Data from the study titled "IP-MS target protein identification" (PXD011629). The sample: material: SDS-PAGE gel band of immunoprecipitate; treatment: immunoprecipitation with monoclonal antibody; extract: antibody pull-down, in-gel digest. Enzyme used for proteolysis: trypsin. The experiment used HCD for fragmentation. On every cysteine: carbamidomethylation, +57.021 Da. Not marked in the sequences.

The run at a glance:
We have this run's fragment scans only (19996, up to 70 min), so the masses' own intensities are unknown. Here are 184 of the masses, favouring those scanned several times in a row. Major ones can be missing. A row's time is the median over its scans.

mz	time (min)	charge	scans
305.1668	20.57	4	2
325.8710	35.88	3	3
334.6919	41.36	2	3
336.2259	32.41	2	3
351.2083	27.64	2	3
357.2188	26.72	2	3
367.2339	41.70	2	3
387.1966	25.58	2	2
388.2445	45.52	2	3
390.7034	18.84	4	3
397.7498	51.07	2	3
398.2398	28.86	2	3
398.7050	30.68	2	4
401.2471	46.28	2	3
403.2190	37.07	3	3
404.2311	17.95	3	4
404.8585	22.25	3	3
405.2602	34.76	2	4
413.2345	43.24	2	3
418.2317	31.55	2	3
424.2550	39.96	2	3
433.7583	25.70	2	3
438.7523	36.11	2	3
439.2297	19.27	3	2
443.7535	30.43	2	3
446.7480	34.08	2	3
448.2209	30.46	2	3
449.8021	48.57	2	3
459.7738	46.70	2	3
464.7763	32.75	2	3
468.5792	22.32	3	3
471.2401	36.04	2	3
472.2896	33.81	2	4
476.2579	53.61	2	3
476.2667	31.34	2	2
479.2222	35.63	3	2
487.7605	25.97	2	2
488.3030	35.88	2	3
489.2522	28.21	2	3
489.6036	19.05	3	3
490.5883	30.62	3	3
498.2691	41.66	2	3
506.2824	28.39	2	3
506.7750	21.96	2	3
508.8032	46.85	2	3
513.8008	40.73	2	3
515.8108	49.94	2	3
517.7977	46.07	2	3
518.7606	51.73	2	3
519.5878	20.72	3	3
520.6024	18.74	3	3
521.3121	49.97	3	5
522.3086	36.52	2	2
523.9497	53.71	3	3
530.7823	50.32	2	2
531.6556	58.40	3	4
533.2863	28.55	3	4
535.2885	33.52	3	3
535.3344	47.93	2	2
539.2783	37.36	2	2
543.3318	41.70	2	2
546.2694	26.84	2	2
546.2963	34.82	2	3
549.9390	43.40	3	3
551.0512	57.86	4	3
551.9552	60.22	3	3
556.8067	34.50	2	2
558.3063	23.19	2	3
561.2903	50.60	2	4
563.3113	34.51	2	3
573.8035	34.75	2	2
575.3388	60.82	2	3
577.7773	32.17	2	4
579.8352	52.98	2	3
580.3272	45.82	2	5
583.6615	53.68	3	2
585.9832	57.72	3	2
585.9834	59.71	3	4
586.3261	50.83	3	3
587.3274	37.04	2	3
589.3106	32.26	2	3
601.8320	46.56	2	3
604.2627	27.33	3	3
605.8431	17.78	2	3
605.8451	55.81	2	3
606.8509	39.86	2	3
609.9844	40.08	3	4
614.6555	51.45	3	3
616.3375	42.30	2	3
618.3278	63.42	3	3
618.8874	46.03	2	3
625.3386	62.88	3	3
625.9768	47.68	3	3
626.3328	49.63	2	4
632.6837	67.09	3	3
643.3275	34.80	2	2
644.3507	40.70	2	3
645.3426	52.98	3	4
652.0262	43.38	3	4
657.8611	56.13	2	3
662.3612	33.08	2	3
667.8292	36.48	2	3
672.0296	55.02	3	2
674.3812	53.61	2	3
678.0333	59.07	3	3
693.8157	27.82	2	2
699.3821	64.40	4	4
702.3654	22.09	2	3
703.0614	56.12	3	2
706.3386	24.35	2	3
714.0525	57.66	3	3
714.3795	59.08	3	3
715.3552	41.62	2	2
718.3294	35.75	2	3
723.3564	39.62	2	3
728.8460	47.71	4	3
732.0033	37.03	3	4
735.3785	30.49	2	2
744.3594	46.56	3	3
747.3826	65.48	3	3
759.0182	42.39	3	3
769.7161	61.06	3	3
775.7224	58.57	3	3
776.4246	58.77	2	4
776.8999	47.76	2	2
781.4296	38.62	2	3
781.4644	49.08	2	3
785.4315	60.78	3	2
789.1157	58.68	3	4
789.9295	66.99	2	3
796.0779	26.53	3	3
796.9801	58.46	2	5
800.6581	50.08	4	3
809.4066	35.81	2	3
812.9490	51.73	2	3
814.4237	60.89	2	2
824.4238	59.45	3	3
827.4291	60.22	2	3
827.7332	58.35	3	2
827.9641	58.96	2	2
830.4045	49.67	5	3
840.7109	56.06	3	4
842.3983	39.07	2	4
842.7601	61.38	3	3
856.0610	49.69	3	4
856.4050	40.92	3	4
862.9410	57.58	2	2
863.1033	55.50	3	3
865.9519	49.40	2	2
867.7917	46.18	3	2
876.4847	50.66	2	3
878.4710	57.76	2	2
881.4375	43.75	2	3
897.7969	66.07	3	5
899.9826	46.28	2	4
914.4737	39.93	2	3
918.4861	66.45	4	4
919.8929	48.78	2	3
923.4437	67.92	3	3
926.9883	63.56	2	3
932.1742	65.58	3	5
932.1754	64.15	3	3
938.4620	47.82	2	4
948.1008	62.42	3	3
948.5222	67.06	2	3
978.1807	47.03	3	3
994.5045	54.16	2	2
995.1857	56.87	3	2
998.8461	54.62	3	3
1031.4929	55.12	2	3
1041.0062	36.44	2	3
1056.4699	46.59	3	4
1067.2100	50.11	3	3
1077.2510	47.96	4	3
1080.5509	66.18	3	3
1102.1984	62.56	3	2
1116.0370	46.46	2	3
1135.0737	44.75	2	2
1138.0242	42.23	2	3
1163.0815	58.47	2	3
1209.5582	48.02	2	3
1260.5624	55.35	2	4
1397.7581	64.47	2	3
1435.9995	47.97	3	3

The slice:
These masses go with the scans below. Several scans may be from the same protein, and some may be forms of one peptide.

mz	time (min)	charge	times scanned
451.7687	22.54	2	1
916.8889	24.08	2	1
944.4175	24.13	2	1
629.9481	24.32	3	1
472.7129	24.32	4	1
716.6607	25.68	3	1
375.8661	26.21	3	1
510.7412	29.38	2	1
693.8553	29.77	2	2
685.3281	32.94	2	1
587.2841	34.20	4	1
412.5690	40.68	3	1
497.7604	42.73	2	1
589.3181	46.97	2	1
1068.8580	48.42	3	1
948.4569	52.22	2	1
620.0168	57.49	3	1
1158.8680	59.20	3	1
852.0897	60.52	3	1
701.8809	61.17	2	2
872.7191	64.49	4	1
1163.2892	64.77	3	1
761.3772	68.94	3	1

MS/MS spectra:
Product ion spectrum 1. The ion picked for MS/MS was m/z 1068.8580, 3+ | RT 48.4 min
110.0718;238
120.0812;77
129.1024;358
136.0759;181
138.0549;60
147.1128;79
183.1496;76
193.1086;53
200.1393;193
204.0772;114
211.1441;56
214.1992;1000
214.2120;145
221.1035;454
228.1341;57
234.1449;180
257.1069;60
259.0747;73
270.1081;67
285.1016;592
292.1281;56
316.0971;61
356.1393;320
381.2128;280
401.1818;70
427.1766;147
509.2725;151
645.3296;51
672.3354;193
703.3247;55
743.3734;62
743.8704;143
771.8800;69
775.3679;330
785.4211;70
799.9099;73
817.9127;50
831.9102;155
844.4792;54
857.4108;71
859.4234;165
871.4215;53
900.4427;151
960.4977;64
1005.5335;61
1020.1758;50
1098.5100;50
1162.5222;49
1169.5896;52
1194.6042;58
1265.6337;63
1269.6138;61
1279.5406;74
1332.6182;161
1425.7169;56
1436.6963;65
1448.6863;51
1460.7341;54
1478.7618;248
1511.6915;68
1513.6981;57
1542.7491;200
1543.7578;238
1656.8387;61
Possible peptides:
1. M(+15.99)HAAYIRPGGVHQDLPLGLM(+15.99)DDIYQFSK: 99%
Source protein: NADH dehydrogenase [ubiquinone] iron-sulfur protein 2, mitochondrial (NDUFS2, O75306, Homo sapiens)
Fragment matches: 285.10 [b2] | 221.10 [b2-64] | 129.10 [y1-18] | 775.37 [b14^2] | 356.14 [b3] | 381.21 [y3] | 1478.76 [y13-64] | 110.07 [immonium H] | 1543.76 [y13 isotope] | 1542.75 [y13] | 672.34 [y5] | 136.08 [immonium Y] | 234.14 [y2] | 859.42 [b7] | 1332.62 [y11] | 831.91 [b15^2] | 509.27 [y4] | 900.44 [y7] | 427.18 [b4] | 147.11 [y1] | 120.08 [immonium F] | 183.15 [LP-28 internal] | 785.42 [y6] | 771.88 [y13^2] | 257.11 [a2] | 292.13 [YQ internal] | 211.14 [LP internal] | 703.32 [b6] | 1460.73 [y26^2] | 1169.59 [b11] | 1098.51 [y9-64]

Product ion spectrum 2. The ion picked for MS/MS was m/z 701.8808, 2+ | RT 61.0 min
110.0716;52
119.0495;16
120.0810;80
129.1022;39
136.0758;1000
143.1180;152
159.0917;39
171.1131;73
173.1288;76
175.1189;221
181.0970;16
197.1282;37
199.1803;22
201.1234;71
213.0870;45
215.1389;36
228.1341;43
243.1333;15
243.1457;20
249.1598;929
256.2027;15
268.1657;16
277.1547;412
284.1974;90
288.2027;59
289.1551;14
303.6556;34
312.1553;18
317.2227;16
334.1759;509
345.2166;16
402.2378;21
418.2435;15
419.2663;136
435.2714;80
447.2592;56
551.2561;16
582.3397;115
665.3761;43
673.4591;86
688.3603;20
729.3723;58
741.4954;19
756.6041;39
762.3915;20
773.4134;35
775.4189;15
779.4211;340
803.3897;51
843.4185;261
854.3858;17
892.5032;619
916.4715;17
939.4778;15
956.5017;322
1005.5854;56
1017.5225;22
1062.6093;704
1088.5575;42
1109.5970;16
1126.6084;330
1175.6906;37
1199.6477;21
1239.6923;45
Possible peptides:
1. YLGIINM(+15.99)FFIR: 99%
Source protein: C2 domain-containing protein 5 (C2CD5, Q86YS7, Homo sapiens)
Fragment matches: 136.08 [immonium Y] | 249.16 [a2] | 1062.61 [y9-64] | 892.50 [y7-64] | 334.18 [b3] | 277.15 [b2] | 779.42 [y6-64] | 1126.61 [y9] | 956.50 [y7] | 843.42 [y6] | 175.12 [y1] | 143.12 [LG-28 internal] | 419.27 [a4] | 582.34 [y4] | 284.20 [LGI internal] | 435.27 [y3] | 120.08 [immonium F] | 171.11 [LG internal] | 288.20 [y2] | 729.37 [y5] | 447.26 [b4] | 1005.59 [y8-64] | 1239.69 [y10] | 228.13 [IN internal] | 665.38 [y5-64] | 1175.69 [y10-64] | 418.24 [y3-17] | 939.48 [y7-17]

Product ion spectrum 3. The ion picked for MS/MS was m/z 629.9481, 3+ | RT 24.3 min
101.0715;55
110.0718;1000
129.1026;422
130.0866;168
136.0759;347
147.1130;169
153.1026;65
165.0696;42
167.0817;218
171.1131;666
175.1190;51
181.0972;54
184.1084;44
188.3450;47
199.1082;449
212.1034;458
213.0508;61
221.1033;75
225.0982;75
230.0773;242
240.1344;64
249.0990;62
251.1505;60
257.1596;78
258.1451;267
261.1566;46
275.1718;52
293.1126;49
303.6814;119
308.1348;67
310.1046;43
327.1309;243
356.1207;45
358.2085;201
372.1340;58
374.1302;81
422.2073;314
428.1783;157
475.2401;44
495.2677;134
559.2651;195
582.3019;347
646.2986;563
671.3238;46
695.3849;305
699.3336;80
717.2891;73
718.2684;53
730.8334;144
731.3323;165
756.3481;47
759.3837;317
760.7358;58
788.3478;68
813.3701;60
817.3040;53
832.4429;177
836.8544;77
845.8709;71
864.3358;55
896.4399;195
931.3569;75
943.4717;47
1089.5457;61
Possible peptides:
1. TPNDGSYEQHISHM(+15.99)QK: 99%
Source protein: C2 domain-containing protein 5 (C2CD5, Q86YS7, Homo sapiens)
Fragment matches: 110.07 [immonium H] | 171.11 [a2] | 646.30 [y5] | 212.10 [PN internal] | 199.11 [b2] | 129.10 [y1-18] | 136.08 [immonium Y] | 582.30 [y5-64] | 759.38 [y6] | 422.21 [y3] | 695.38 [y6-64] | 258.15 [y2-17] | 327.13 [PND internal] | 230.08 [ND internal] | 358.21 [y3-64] | 896.44 [y7] | 559.27 [y4] | 832.44 [y7-64] | 147.11 [y1] | 130.09 [y1-17] | 731.33 [y12^2 isotope] | 428.18 [b4] | 730.83 [y12^2] | 495.27 [y4-64] | 374.13 [NDGS internal] | 257.16 [y2-18] | 836.85 [y14-17^2] | 225.10 [SH internal] | 717.29 [b7-18] | 788.35 [y13^2] | 1089.55 [y9-64] | 251.15 [HI internal] | 372.13 [SHM(+15.99) internal] | 864.34 [b8] | 101.07 [immonium Q] | 181.10 [b2-18] | 718.27 [b7-17] | 275.17 [y2] | 293.11 [YE internal] | 756.35 [y13-64^2] | 184.11 [PN-28 internal] | 475.24 [HISH internal]

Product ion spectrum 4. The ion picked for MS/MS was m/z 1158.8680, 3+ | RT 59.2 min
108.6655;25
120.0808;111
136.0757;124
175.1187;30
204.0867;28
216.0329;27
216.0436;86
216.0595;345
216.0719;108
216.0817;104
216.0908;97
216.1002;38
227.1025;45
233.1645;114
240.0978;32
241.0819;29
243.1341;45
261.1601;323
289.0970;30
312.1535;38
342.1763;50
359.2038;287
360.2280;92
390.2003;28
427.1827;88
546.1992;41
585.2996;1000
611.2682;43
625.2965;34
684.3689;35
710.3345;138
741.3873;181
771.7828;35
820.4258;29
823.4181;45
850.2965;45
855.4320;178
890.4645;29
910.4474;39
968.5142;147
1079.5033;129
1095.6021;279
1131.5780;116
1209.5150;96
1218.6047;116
Possible peptides:
1. FLVPDM(+15.99)M(+15.99)DDICQEQFLELSYLNGVPEPSR: 90%
Source protein: KH domain-containing, RNA-binding, signal transduction-associated protein 1 (KHDRBS1, Q07666, Homo sapiens)
Fragment matches: 585.30 [y5] | 261.16 [b2] | 359.20 [y3] | 741.39 [y7] | 855.43 [y8] | 968.51 [y9] | 136.08 [immonium Y] | 1131.58 [y10] | 1218.60 [y11] | 233.16 [a2] | 120.08 [immonium F] | 1209.52 [b10] | 360.23 [b3] | 342.18 [y3-17] | 243.13 [LE internal] | 227.10 [PE internal] | 546.20 [CQEQ internal] | 312.15 [VPD internal] | 684.37 [y6] | 175.12 [y1] | 289.10 [CQ internal] | 390.20 [FLE internal]

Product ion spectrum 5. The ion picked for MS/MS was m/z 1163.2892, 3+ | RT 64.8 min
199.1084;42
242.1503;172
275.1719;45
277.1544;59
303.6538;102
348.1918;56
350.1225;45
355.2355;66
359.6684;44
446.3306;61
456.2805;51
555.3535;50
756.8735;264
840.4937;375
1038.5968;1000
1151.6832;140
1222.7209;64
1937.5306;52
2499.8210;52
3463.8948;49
Possible peptides:
1. IQITVGENM(+15.99)LM(+15.99)GLASATGVYLAALPTPGGIQIAGK: 90%
Source protein: C2 domain-containing protein 5 (C2CD5, Q86YS7, Homo sapiens)
Fragment matches: 1038.60 [y11] | 840.49 [y9] | 242.15 [b2] | 1151.68 [y12] | 355.24 [b3] | 1222.72 [y13] | 277.15 [YL internal] | 348.19 [YLA internal] | 456.28 [b4] | 555.35 [b5] | 275.17 [y3] | 199.11 [PT internal]

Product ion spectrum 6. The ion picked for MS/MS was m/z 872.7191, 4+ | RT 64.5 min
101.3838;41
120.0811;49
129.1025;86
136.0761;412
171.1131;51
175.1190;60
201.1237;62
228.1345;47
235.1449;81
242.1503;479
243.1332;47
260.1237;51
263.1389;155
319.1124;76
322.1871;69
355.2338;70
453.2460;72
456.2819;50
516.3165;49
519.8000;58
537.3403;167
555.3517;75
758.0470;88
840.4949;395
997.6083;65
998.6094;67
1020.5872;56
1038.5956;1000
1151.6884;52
The same neutral mass as scan 5, in a different charge state and at about the same time. The peaks in common include that scan's b2, b3, b4, b5, y9, y11 and y12.
Possible peptides:
1. IQITVGENM(+15.99)LM(+15.99)GLASATGVYLAALPTPGGIQIAGK: 60%
Source protein: C2 domain-containing protein 5 (C2CD5, Q86YS7, Homo sapiens), if the peptide is right
Fragment matches: 1038.60 [y11] | 242.15 [b2] | 136.08 [immonium Y] | 840.49 [y9] | 537.34 [b5-18] | 263.14 [VY internal] | 129.10 [y1-18] | 235.14 [VY-28 internal] | 555.35 [b5] | 453.25 [PGGIQ internal] | 355.23 [b3] | 201.12 [TV internal] | 519.80 [y11^2] | 1020.59 [y11-18] | 1151.69 [y12] | 171.11 [GL internal] | 260.12 [SAT internal] | 456.28 [b4] | 516.32 [y5] | 228.13 [GGI internal]

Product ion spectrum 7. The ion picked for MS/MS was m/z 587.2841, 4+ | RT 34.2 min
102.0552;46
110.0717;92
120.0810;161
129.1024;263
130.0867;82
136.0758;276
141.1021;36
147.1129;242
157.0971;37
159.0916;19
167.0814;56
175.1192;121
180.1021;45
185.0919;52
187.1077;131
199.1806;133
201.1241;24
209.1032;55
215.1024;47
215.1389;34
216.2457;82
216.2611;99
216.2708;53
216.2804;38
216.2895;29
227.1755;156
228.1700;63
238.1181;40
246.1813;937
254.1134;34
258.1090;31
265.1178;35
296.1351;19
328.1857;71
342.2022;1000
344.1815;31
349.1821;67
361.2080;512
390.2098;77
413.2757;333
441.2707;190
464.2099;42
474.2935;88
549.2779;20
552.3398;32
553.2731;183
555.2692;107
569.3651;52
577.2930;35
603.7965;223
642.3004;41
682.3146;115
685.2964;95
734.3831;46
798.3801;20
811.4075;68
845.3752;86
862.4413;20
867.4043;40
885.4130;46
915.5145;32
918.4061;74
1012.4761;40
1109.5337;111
Possible peptides:
1. AHSLM(+15.99)ELSPSAPPGGSPHLDSSR: 99%
Source protein: Stromal interaction molecule 1 (STIM1, Q13586, Homo sapiens)
Fragment matches: 603.80 [y12^2] | 175.12 [y1] | 1109.53 [y11] | 555.27 [y11^2] | 685.30 [b6] | 110.07 [immonium H] | 811.41 [y7] | 349.18 [y3] | 209.10 [b2] | 102.06 [immonium E] | 885.41 [b8] | 734.38 [b7-64] | 464.21 [y4] | 1012.48 [y10] | 867.40 [b8-18] | 577.29 [y5] | 798.38 [b7] | 296.14 [b3]
Likely co-fragmented peptide: FAQHGTFEYEYSQR [z=3] - 390.21 [y3] | 553.27 [y4] | 642.30 [b6] | 682.31 [y5] | 845.38 [y6] | 918.41 [b8]

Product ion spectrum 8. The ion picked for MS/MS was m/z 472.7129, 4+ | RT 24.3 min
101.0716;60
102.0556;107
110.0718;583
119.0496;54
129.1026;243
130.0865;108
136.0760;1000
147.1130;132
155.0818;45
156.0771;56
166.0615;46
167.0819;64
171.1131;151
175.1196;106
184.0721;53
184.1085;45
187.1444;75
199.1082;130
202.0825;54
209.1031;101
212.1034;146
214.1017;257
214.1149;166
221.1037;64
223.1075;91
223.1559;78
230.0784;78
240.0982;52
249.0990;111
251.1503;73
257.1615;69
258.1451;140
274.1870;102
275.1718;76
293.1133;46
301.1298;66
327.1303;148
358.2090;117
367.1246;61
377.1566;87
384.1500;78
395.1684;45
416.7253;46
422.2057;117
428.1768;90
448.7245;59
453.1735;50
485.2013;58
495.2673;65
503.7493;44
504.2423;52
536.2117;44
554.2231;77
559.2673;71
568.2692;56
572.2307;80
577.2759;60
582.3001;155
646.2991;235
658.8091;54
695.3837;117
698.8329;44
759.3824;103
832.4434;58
The same neutral mass as scan 3, at another charge and at about the same time. Shared peaks include scan 3's b2, b4, y1, y2, y3, y4, y5 and y6.
Possible peptides:
1. TPNDGSYEQHISHM(+15.99)QK: 99%
Source protein: C2 domain-containing protein 5 (C2CD5, Q86YS7, Homo sapiens)
Fragment matches: 136.08 [immonium Y] | 110.07 [immonium H] | 129.10 [y1-18] | 646.30 [y5] | 582.30 [y5-64] | 171.11 [a2] | 327.13 [PND internal] | 212.10 [PN internal] | 258.15 [y2-17] | 147.11 [y1] | 199.11 [b2] | 695.38 [y6-64] | 358.21 [y3-64] | 422.21 [y3] | 130.09 [y1-17] | 102.06 [immonium E] | 759.38 [y6] | 428.18 [b4] | 377.16 [EQH-18 internal] | 572.23 [b6] | 223.16 [HI-28 internal] | 230.08 [ND internal] | 384.15 [PNDG internal] | 554.22 [b6-18] | 275.17 [y2] | 251.15 [HI internal] | 559.27 [y4] | 257.16 [y2-18] | 495.27 [y4-64] | 577.28 [y9^2] | 101.07 [immonium Q] | 448.72 [y7^2] | 485.20 [b5] | 832.44 [y7-64] | 568.27 [y9-18^2] | 658.81 [y10^2] | 202.08 [ND-28 internal] | 504.24 [y8-17^2] | 416.73 [y7-64^2] | 293.11 [YE internal] | 184.11 [PN-28 internal] | 395.17 [EQH internal] | 503.75 [y8-18^2]

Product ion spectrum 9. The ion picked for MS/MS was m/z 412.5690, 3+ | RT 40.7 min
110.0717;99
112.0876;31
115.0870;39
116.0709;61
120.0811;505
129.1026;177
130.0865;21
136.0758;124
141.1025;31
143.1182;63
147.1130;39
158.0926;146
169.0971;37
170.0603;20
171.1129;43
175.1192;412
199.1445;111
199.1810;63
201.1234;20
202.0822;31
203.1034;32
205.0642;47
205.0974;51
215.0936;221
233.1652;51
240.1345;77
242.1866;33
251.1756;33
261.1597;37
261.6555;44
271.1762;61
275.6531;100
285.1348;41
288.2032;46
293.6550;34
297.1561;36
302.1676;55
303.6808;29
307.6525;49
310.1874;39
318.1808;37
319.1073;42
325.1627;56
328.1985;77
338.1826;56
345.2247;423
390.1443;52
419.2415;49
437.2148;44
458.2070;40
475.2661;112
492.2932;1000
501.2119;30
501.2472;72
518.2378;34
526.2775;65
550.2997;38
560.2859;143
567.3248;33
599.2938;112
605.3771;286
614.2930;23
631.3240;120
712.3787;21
Possible peptides:
1. LKGM(+15.99)NALFGLR: 98%
Source protein: C2 domain-containing protein 5 (C2CD5, Q86YS7, Homo sapiens)
Fragment matches: 492.29 [y4] | 120.08 [immonium F] | 345.22 [y3] | 175.12 [y1] | 605.38 [y5] | 158.09 [y1-17] | 560.29 [b5] | 631.32 [b6] | 475.27 [y4-17] | 328.20 [y3-17] | 143.12 [GL-28 internal] | 271.18 [y2-17] | 390.14 [GM(+15.99)NA internal] | 233.17 [LF-28 internal] | 205.10 [FG internal] | 307.65 [b6-17^2] | 205.06 [GM(+15.99) internal] | 288.20 [y2] | 171.11 [GL internal] | 319.11 [GM(+15.99)N internal] | 261.16 [LF internal] | 318.18 [LFG internal] | 242.19 [b2] | 567.32 [b6-64] | 112.09 [immonium R-17] | 141.10 [b3-18^2] | 614.29 [b6-17]

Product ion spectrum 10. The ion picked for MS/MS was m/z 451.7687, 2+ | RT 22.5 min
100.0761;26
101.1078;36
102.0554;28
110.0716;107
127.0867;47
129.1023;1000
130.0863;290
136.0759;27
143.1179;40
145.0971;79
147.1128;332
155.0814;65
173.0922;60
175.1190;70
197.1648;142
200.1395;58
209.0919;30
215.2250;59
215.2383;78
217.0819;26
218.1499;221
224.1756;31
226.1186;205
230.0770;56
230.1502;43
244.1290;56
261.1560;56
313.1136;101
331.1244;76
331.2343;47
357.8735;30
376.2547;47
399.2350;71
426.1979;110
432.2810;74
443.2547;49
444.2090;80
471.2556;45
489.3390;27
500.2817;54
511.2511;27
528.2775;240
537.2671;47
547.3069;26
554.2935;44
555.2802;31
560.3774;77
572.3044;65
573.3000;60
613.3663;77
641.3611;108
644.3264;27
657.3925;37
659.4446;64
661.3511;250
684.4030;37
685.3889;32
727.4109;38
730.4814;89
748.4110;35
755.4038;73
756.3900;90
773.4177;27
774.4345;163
Possible peptides:
1. KINDTIAK: 99%
Source protein: C2 domain-containing protein 5 (C2CD5, Q86YS7, Homo sapiens)
Fragment matches: 129.10 [y1-18] | 147.11 [y1] | 130.09 [y1-17] | 661.35 [y6] | 218.15 [y2] | 774.43 [y7] | 313.11 [NDT-18 internal] | 444.21 [INDT internal] | 331.12 [NDT internal] | 432.28 [y4] | 572.30 [b5] | 200.14 [y2-18] | 443.25 [precursor-17^2] | 331.23 [y3] | 471.26 [b4] | 554.29 [b5-18] | 657.39 [a6] | 101.11 [a1] | 685.39 [b6] | 555.28 [b5-17] | 224.18 [b2-18] | 644.33 [y6-17] | 547.31 [y5]

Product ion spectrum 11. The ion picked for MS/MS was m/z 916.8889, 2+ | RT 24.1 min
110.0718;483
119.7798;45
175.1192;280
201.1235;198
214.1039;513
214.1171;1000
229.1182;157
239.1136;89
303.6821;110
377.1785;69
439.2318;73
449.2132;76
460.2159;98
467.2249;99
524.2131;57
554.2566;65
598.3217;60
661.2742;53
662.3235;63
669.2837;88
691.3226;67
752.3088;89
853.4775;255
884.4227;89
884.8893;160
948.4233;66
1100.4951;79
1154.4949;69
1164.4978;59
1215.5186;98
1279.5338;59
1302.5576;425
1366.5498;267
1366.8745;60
Possible peptides:
1. DLTHSDSESSLHM(+15.99)SDR: 99%
Source protein: Stromal interaction molecule 1 (STIM1, Q13586, Homo sapiens)
Fragment matches: 110.07 [immonium H] | 1302.56 [y12-64] | 175.12 [y1] | 1366.55 [y12] | 201.12 [a2] | 884.89 [precursor-64^2] | 229.12 [b2] | 467.22 [b4] | 1215.52 [y11-64] | 460.22 [y4-64] | 884.42 [y8-64] | 752.31 [y13^2] | 239.11 [TH internal] | 669.28 [b6] | 1100.50 [y10-64] | 449.21 [b4-18] | 439.23 [a4] | 1154.49 [b11-18] | 377.18 [y3] | 948.42 [y8] | 554.26 [b5] | 1164.50 [y10] | 1279.53 [y11] | 524.21 [y4] | 661.27 [y5]

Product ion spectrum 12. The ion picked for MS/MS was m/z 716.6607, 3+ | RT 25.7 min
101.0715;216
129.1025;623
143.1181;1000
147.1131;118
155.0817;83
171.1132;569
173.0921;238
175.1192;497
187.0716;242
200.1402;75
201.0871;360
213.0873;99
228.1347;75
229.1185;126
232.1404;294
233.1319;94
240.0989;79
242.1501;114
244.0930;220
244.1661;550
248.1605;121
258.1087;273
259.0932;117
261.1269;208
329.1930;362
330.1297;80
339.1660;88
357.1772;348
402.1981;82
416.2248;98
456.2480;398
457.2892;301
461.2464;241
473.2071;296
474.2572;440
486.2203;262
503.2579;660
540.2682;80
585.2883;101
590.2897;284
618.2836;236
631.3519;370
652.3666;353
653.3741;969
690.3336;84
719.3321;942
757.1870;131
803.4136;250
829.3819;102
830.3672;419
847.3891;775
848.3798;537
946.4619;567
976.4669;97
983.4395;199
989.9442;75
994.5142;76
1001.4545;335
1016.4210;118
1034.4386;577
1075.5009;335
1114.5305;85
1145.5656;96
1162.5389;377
Possible peptides:
1. KAVAEEDNGSIGEETDSSPGR: 99%
Source protein: Stromal interaction molecule 1 (STIM1, Q13586, Homo sapiens)
Fragment matches: 719.33 [y7] | 503.26 [y5] | 1034.44 [y10] | 848.38 [y8] | 175.12 [y1] | 830.37 [y8-18] | 329.19 [y3] | 1001.45 [b10] | 232.14 [y2] | 618.28 [y6] | 983.44 [b10-18] | 1016.42 [y10-18] | 242.15 [AVA internal] | 416.22 [y4] | 1114.53 [b11] | 330.13 [AEE internal] | 200.14 [b2]

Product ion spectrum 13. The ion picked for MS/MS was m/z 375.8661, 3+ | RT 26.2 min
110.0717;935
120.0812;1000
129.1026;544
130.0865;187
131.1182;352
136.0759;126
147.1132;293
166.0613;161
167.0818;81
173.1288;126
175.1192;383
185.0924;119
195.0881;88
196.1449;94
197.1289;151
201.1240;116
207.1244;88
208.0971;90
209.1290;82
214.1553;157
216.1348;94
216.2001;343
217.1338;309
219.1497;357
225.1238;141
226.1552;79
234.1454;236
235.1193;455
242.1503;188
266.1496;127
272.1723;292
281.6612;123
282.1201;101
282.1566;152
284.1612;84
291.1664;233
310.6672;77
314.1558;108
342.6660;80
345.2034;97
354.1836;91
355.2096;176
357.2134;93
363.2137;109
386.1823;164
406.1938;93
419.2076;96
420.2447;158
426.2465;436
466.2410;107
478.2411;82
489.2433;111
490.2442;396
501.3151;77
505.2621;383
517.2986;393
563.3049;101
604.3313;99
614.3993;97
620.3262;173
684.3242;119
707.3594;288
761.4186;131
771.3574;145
Possible peptides:
1. LQLSGHAM(+15.99)PR: 99%
Source protein: Stromal interaction molecule 1 (STIM1, Q13586, Homo sapiens)
Fragment matches: 110.07 [immonium H] | 426.25 [y4-64] | 490.24 [y4] | 175.12 [y1] | 272.17 [y2] | 707.36 [y7-64] | 242.15 [b2] | 355.21 [y3-64] | 620.33 [y6-64] | 386.18 [y7^2] | 214.16 [a2] | 282.16 [y5-64^2] | 771.36 [y7] | 225.12 [b2-17] | 684.32 [y6] | 314.16 [y5^2] | 282.12 [SGH internal] | 563.30 [y5-64] | 419.21 [y3] | 354.18 [y7-64^2] | 342.67 [y6^2] | 310.67 [y6-64^2]

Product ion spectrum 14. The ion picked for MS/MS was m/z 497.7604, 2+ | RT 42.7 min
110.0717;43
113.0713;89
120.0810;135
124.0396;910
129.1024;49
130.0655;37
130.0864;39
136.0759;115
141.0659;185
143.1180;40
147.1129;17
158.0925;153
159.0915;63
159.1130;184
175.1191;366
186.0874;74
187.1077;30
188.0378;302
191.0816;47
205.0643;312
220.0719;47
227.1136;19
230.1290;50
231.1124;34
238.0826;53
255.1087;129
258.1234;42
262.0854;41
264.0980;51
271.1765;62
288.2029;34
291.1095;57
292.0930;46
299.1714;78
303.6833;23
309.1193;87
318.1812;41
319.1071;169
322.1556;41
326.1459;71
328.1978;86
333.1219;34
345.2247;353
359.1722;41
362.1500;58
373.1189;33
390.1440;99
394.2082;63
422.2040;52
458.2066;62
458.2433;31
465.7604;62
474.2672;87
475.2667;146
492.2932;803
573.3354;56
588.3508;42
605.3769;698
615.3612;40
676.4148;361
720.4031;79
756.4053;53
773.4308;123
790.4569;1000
Against scan 9, the neutral mass is about 241.18 Da lighter. Recurring here: that scan's y1, y2, y3, y4 and y5. Moved by the same mass: that scan's b5 to 319.11 (b3 here), b6 to 390.14 (b4 here).
Possible peptides:
1. GM(+15.99)NALFGLR: 99%
Source protein: C2 domain-containing protein 5 (C2CD5, Q86YS7, Homo sapiens)
Fragment matches: 790.46 [y7] | 492.29 [y4] | 605.38 [y5] | 175.12 [y1] | 676.41 [y6] | 345.22 [y3] | 205.06 [b2] | 141.07 [b2-64] | 319.11 [b3] | 158.09 [y1-17] | 475.27 [y4-17] | 120.08 [immonium F] | 255.11 [b3-64] | 773.43 [y7-17] | 390.14 [b4] | 328.20 [y3-17] | 299.17 [NAL internal] | 186.09 [NA internal] | 326.15 [b4-64] | 271.18 [y2-17] | 465.76 [precursor-64^2] | 362.15 [a4] | 291.11 [a3] | 756.41 [b8-64] | 588.35 [y5-17] | 262.09 [M(+15.99)N internal] | 318.18 [LFG internal] | 288.20 [y2] | 333.12 [M(+15.99)NA internal] | 373.12 [b4-17]

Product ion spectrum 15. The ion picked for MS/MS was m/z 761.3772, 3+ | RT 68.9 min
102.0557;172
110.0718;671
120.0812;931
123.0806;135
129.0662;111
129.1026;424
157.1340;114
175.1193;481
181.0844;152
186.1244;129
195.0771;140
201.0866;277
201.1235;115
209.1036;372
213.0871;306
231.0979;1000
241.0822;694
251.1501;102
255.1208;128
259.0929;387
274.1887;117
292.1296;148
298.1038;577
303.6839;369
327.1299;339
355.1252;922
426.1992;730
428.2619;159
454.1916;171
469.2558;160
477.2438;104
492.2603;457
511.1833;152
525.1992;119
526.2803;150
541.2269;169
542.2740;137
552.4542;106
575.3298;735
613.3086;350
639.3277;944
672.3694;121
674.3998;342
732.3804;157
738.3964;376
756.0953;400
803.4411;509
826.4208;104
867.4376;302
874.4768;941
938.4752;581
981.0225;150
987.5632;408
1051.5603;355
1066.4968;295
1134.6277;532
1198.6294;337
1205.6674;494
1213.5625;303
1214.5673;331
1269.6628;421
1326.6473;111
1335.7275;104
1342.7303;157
Possible peptides:
1. EEGGVSGFLHAFIAEVFAM(+15.99)VR: 99%
Source protein: C2 domain-containing protein 5 (C2CD5, Q86YS7, Homo sapiens)
Fragment matches: 231.10 [a2] | 639.33 [y5] | 874.48 [y8-64] | 120.08 [immonium F] | 355.13 [b4-18] | 575.33 [y5-64] | 241.08 [b2-18] | 110.07 [immonium H] | 938.48 [y8] | 298.10 [b3-18] | 1134.63 [y10-64] | 803.44 [y7-64] | 1205.67 [y11-64] | 175.12 [y1] | 492.26 [y4] | 1269.66 [y11] | 987.56 [y9-64] | 259.09 [b2] | 738.40 [y6] | 209.10 [HA internal] | 1051.56 [y9] | 674.40 [y6-64] | 1198.63 [y10] | 1214.57 [b12-18 isotope] | 1213.56 [b12-18] | 867.44 [y7] | 1066.50 [b11-18] | 201.09 [AE internal] | 102.06 [a1] | 454.19 [b5-18] | 541.23 [b6-18] | 469.26 [FLHA internal] | 428.26 [y4-64] | 1342.73 [y12-64] | 526.28 [y9^2] | 292.13 [SGF internal] | 274.19 [y2] | 1326.65 [b13-18] | 251.15 [LH internal]

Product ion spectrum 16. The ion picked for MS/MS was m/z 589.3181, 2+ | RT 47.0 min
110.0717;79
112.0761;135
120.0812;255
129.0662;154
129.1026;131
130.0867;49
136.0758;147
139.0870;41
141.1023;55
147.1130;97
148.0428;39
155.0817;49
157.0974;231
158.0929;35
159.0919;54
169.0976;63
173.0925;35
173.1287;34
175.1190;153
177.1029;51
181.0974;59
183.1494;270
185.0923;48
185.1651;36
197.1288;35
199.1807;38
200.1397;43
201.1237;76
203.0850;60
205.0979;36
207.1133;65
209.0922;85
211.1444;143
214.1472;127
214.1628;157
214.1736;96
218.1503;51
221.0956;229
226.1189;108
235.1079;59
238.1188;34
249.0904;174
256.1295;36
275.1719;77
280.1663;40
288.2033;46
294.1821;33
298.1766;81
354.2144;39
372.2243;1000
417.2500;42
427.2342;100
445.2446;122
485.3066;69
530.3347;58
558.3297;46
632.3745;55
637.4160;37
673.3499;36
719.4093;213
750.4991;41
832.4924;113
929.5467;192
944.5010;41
Possible peptides:
1. M(+15.99)TPLSFIPGAK: 99%
Source protein: C2 domain-containing protein 5 (C2CD5, Q86YS7, Homo sapiens)
Fragment matches: 372.22 [y4] | 183.15 [PL-28 internal] | 120.08 [immonium F] | 221.10 [a2] | 719.41 [y7] | 929.55 [y9] | 249.09 [b2] | 129.07 [GA internal] | 211.14 [PL internal] | 129.10 [y1-18] | 445.24 [PLSF internal] | 832.49 [y8] | 226.12 [PGA internal] | 147.11 [y1] | 298.18 [PLS internal] | 275.17 [y3] | 201.12 [y2-17] | 485.31 [y5] | 207.11 [SF-28 internal] | 235.11 [SF internal] | 632.37 [y6] | 218.15 [y2] | 130.09 [y1-17] | 155.08 [PG internal] | 185.09 [b2-64] | 558.33 [PLSFI internal] | 200.14 [y2-18] | 280.17 [PLS-18 internal] | 354.21 [y4-18]

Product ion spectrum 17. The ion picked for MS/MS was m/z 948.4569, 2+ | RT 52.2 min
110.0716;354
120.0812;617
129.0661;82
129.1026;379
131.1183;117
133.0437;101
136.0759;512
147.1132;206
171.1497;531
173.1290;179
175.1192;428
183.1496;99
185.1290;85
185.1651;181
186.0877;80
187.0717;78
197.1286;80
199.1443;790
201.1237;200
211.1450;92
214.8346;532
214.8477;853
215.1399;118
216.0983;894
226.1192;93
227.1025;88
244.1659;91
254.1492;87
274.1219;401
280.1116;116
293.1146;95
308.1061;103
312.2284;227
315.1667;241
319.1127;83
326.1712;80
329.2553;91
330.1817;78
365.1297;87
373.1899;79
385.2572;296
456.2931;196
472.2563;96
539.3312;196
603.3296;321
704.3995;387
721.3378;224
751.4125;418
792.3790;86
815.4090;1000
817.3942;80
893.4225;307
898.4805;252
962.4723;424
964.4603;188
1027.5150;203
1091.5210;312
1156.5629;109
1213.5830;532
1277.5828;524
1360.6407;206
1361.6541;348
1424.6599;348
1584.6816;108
Possible peptides:
1. VVLCFGEEFPDM(+15.99)APLR: 99%
Source protein: Interferon regulatory factor 8 (IRF8, Q02556, Homo sapiens)
Fragment matches: 815.41 [y7] | 199.14 [b2] | 120.08 [immonium F] | 1213.58 [y11-64] | 171.15 [a2] | 1277.58 [y11] | 175.12 [y1] | 962.47 [y8] | 751.41 [y7-64] | 1424.66 [y12] | 603.33 [y5] | 1091.52 [y9] | 385.26 [y3] | 898.48 [y8-64] | 312.23 [b3] | 1027.52 [y9-64] | 456.29 [y4] | 539.33 [y5-64] | 1156.56 [y10-64] | 1584.68 [y13] | 133.04 [immonium C(cam)] | 472.26 [b4] | 365.13 [CFG internal] | 373.19 [VLC internal]

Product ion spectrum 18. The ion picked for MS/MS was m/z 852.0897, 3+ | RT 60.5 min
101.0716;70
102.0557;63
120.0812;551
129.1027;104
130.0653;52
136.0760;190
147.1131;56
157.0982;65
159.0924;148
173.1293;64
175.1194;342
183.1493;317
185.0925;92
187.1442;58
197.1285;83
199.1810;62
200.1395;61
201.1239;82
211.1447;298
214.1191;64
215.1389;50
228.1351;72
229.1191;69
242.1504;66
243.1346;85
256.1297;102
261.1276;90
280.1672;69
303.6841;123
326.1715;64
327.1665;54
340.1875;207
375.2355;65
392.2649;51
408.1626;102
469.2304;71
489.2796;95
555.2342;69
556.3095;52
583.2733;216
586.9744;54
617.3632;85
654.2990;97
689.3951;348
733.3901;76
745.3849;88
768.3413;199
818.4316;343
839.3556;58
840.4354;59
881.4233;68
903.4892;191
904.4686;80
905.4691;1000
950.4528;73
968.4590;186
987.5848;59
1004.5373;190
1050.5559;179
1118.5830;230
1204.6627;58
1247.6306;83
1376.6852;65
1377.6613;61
Possible peptides:
1. M(+15.99)LM(+15.99)FVNISPLEENVSESLNSLR: 99%
Source protein: Kinesin-like protein KIFC1 (KIFC1, Q9BW19, Homo sapiens)
Fragment matches: 905.47 [y8] | 120.08 [immonium F] | 689.40 [y6] | 818.43 [y7] | 175.12 [y1] | 183.15 [PL-28 internal] | 211.14 [PL internal] | 1118.58 [y10] | 583.27 [PLEEN internal] | 340.19 [PLE internal] | 768.34 [b6] | 1004.54 [y9] | 968.46 [b8] | 408.16 [b3] | 654.30 [b5] | 489.28 [y4] | 185.09 [SP internal] | 261.13 [b2] | 745.38 [y13^2] | 243.13 [LE internal] | 197.13 [b2-64] | 1247.63 [y11] | 201.12 [IS internal] | 950.45 [b8-18] | 228.14 [NI internal] | 469.23 [PLEE internal] | 555.23 [b4] | 881.42 [b7] | 157.10 [SP-28 internal] | 375.24 [y3] | 173.13 [IS-28 internal] | 214.12 [VN internal] | 102.06 [immonium E] | 200.14 [NI-28 internal] | 215.14 [LE-28 internal]

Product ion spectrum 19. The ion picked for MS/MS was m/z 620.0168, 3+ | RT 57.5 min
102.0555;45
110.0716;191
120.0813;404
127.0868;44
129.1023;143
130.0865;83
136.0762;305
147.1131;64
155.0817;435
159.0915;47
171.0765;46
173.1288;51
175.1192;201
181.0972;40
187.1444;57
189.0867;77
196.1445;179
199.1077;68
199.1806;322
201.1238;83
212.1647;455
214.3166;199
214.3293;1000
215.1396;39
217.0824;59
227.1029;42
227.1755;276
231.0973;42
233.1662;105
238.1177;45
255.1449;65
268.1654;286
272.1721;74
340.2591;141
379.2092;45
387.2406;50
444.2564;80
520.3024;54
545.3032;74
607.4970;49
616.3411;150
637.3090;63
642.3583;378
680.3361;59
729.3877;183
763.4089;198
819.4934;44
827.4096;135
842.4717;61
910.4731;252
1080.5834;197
Possible peptides:
1. ILLLFGETELSPTATPR: 99%
Source protein: NFATC2-interacting protein (NFATC2IP, Q8NCF5, Homo sapiens)
Fragment matches: 120.08 [immonium F] | 642.36 [y6] | 199.18 [a2] | 227.18 [b2] | 175.12 [y1] | 729.39 [y7] | 340.26 [b3] | 444.26 [y4] | 272.17 [y2] | 545.30 [y5] | 255.14 [y2-17] | 842.47 [y8] | 102.06 [immonium E]

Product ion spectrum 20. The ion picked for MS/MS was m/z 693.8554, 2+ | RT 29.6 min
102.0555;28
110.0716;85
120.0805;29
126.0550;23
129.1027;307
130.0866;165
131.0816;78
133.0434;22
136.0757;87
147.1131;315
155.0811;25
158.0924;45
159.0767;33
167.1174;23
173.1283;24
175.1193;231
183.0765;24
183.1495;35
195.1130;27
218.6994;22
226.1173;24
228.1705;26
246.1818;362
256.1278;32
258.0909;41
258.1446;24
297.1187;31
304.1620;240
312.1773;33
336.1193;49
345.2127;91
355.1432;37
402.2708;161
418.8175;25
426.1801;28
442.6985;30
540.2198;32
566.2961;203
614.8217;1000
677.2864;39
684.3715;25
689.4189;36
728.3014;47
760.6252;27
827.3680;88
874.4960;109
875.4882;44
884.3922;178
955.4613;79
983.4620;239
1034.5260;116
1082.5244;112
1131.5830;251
Possible peptides:
1. SAPPCANSTVGVVK: 99%
Source protein: C2 domain-containing protein 5 (C2CD5, Q86YS7, Homo sapiens)
Fragment matches: 614.82 [y12^2] | 246.18 [y2] | 147.11 [y1] | 129.10 [y1-18] | 1131.58 [y11] | 566.30 [y11^2] | 130.09 [y1-17] | 402.27 [y4] | 1034.53 [y10] | 874.50 [y9] | 345.21 [y7^2] | 131.08 [a2] | 258.09 [PC internal] | 355.14 [PPC internal] | 689.42 [y7] | 159.08 [b2] | 256.13 [b3] | 540.22 [PPCAN internal] | 426.18 [APPC internal] | 195.11 [PP internal] | 228.17 [y2-18] | 258.14 [TVG internal] | 167.12 [PP-28 internal] | 133.04 [immonium C(cam)]

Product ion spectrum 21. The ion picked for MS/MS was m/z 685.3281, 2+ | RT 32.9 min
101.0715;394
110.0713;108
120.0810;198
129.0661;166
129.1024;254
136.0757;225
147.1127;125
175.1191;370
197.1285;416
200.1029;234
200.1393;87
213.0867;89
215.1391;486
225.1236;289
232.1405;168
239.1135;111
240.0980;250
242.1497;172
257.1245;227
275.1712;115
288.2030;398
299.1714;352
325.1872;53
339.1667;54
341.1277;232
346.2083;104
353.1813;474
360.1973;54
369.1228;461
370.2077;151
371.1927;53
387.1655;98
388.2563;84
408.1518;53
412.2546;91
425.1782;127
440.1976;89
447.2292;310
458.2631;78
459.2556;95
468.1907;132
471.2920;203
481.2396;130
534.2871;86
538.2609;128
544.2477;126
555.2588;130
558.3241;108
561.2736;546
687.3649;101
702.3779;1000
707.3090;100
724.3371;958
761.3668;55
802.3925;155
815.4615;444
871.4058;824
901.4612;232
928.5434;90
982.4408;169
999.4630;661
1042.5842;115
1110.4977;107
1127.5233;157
Possible peptides:
1. ELQQFYNSQGR: 99%
Source protein: Interferon regulatory factor 8 (IRF8, Q02556, Homo sapiens)
Fragment matches: 724.34 [y6] | 871.41 [y7] | 999.46 [y8] | 561.27 [y5] | 215.14 [a2] | 353.18 [b3-18] | 101.07 [immonium Q] | 175.12 [y1] | 447.23 [y4] | 225.12 [b2-18] | 257.12 [QQ internal] | 136.08 [immonium Y] | 120.08 [immonium F] | 242.15 [LQ internal] | 982.44 [y8-17] | 232.14 [y2] | 1127.52 [y9] | 370.21 [LQQ internal] | 555.26 [y9-18^2] | 481.24 [b4-18] | 544.25 [y5-17] | 1110.50 [y9-17] | 707.31 [y6-17] | 387.17 [NSQG internal] | 360.20 [y3] | 371.19 [b3]

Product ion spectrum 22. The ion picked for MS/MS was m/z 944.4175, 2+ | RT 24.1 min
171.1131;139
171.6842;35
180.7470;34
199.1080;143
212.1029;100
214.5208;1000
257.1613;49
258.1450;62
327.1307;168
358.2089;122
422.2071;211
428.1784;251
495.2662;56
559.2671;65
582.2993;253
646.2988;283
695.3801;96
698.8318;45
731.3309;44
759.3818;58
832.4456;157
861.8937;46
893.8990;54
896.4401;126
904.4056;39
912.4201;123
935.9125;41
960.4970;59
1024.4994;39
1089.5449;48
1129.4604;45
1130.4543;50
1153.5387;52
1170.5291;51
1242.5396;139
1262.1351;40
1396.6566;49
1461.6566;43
Same neutral mass as scan 3, in a different charge state and at about the same time. The peaks in common include that scan's b2, b4, y3, y4, y5, y6 and y7.
Possible peptides:
1. TPNDGSYEQHISHM(+15.99)QK: 99%
Source protein: C2 domain-containing protein 5 (C2CD5, Q86YS7, Homo sapiens)
Fragment matches: 646.30 [y5] | 582.30 [y5-64] | 428.18 [b4] | 422.21 [y3] | 327.13 [PND internal] | 832.45 [y7-64] | 199.11 [b2] | 1242.54 [b11] | 171.11 [a2] | 896.44 [y7] | 912.42 [precursor-64^2] | 358.21 [y3-64] | 695.38 [y6-64] | 559.27 [y4] | 258.15 [y2-17] | 960.50 [y8-64] | 759.38 [y6] | 495.27 [y4-64] | 893.90 [y15^2] | 1153.54 [y9] | 1130.45 [b10 isotope] | 257.16 [y2-18] | 1396.66 [y12-64] | 1089.54 [y9-64] | 861.89 [y15-64^2] | 1129.46 [b10] | 935.91 [precursor-17^2] | 1024.50 [y8]

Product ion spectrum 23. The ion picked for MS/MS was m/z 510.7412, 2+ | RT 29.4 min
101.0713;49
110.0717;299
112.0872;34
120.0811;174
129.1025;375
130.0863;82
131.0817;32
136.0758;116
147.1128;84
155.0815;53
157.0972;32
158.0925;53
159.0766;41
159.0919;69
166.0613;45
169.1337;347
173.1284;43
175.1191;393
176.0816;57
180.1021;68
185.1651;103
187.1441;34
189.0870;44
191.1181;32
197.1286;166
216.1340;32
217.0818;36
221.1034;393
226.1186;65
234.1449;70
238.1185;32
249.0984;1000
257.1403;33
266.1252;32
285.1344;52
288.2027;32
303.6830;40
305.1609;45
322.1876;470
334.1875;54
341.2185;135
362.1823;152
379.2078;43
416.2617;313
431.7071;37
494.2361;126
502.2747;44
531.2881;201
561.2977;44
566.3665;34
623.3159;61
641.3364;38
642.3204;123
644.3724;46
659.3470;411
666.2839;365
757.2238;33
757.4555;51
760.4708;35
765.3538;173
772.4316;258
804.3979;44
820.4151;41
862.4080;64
Possible peptides:
1. ASPVGDGN(+0.98)FR: 99%
Source protein: C2 domain-containing protein 5 (C2CD5, Q86YS7, Homo sapiens)
Fragment matches: 322.19 [y2] | 175.12 [y1] | 666.28 [y6] | 120.08 [immonium F] | 765.35 [y7] | 494.24 [y4] | 862.41 [y8] | 158.09 [y1-17] | 305.16 [y2-17] | 159.08 [b2] | 431.71 [y8^2] | 112.09 [immonium R-17] | 131.08 [a2] | 238.12 [b3-18]

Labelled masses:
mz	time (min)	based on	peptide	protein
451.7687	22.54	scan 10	KINDTIAK	C2CD5
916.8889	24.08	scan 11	DLTHSDSESSLHM(+15.99)SDR	STIM1
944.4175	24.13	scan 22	TPNDGSYEQHISHM(+15.99)QK	C2CD5
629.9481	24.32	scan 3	TPNDGSYEQHISHM(+15.99)QK	C2CD5
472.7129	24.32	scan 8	TPNDGSYEQHISHM(+15.99)QK	C2CD5
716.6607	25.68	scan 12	KAVAEEDNGSIGEETDSSPGR	STIM1
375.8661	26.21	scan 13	LQLSGHAM(+15.99)PR	STIM1
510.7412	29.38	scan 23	ASPVGDGN(+0.98)FR	C2CD5
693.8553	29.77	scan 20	SAPPCANSTVGVVK	C2CD5
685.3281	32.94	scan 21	ELQQFYNSQGR	IRF8
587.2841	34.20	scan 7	AHSLM(+15.99)ELSPSAPPGGSPHLDSSR	STIM1
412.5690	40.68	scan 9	LKGM(+15.99)NALFGLR	C2CD5
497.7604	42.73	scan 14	GM(+15.99)NALFGLR	C2CD5
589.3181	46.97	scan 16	M(+15.99)TPLSFIPGAK	C2CD5
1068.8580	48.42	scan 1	M(+15.99)HAAYIRPGGVHQDLPLGLM(+15.99)DDIYQFSK	NDUFS2
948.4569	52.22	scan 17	VVLCFGEEFPDM(+15.99)APLR	IRF8
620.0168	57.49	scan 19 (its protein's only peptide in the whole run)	ILLLFGETELSPTATPR	NFATC2IP (rests on one peptide)
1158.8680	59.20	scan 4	FLVPDM(+15.99)M(+15.99)DDICQEQFLELSYLNGVPEPSR	KHDRBS1
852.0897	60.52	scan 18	M(+15.99)LM(+15.99)FVNISPLEENVSESLNSLR	KIFC1
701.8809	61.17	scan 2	YLGIINM(+15.99)FFIR	C2CD5
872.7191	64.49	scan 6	IQITVGENM(+15.99)LM(+15.99)GLASATGVYLAALPTPGGIQIAGK (uncertain)	C2CD5, if the peptide is right
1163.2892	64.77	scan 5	IQITVGENM(+15.99)LM(+15.99)GLASATGVYLAALPTPGGIQIAGK	C2CD5
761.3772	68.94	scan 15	EEGGVSGFLHAFIAEVFAM(+15.99)VR	C2CD5

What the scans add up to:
- Scans 2, 3, 5, 8, 9, 10, 14, 15, 16, 20, 22 and 23: 10 peptides of C2 domain-containing protein 5 (C2CD5, Q86YS7, Homo sapiens). These scans cover residues 555-624, 851-860, 863-887, 891-901 and 908-928 of its 1000 residues. Scan 6 may belong here too.
- Scans 7, 11, 12 and 13: 4 peptides of Stromal interaction molecule 1 (STIM1, Q13586, Homo sapiens). These scans cover residues 157-166, 515-530, 593-615 and 651-671 of its 685 residues.
- Scans 17 and 21: 2 peptides of Interferon regulatory factor 8 (IRF8, Q02556, Homo sapiens). These scans cover residues 330-340 and 346-361 of its 426 residues.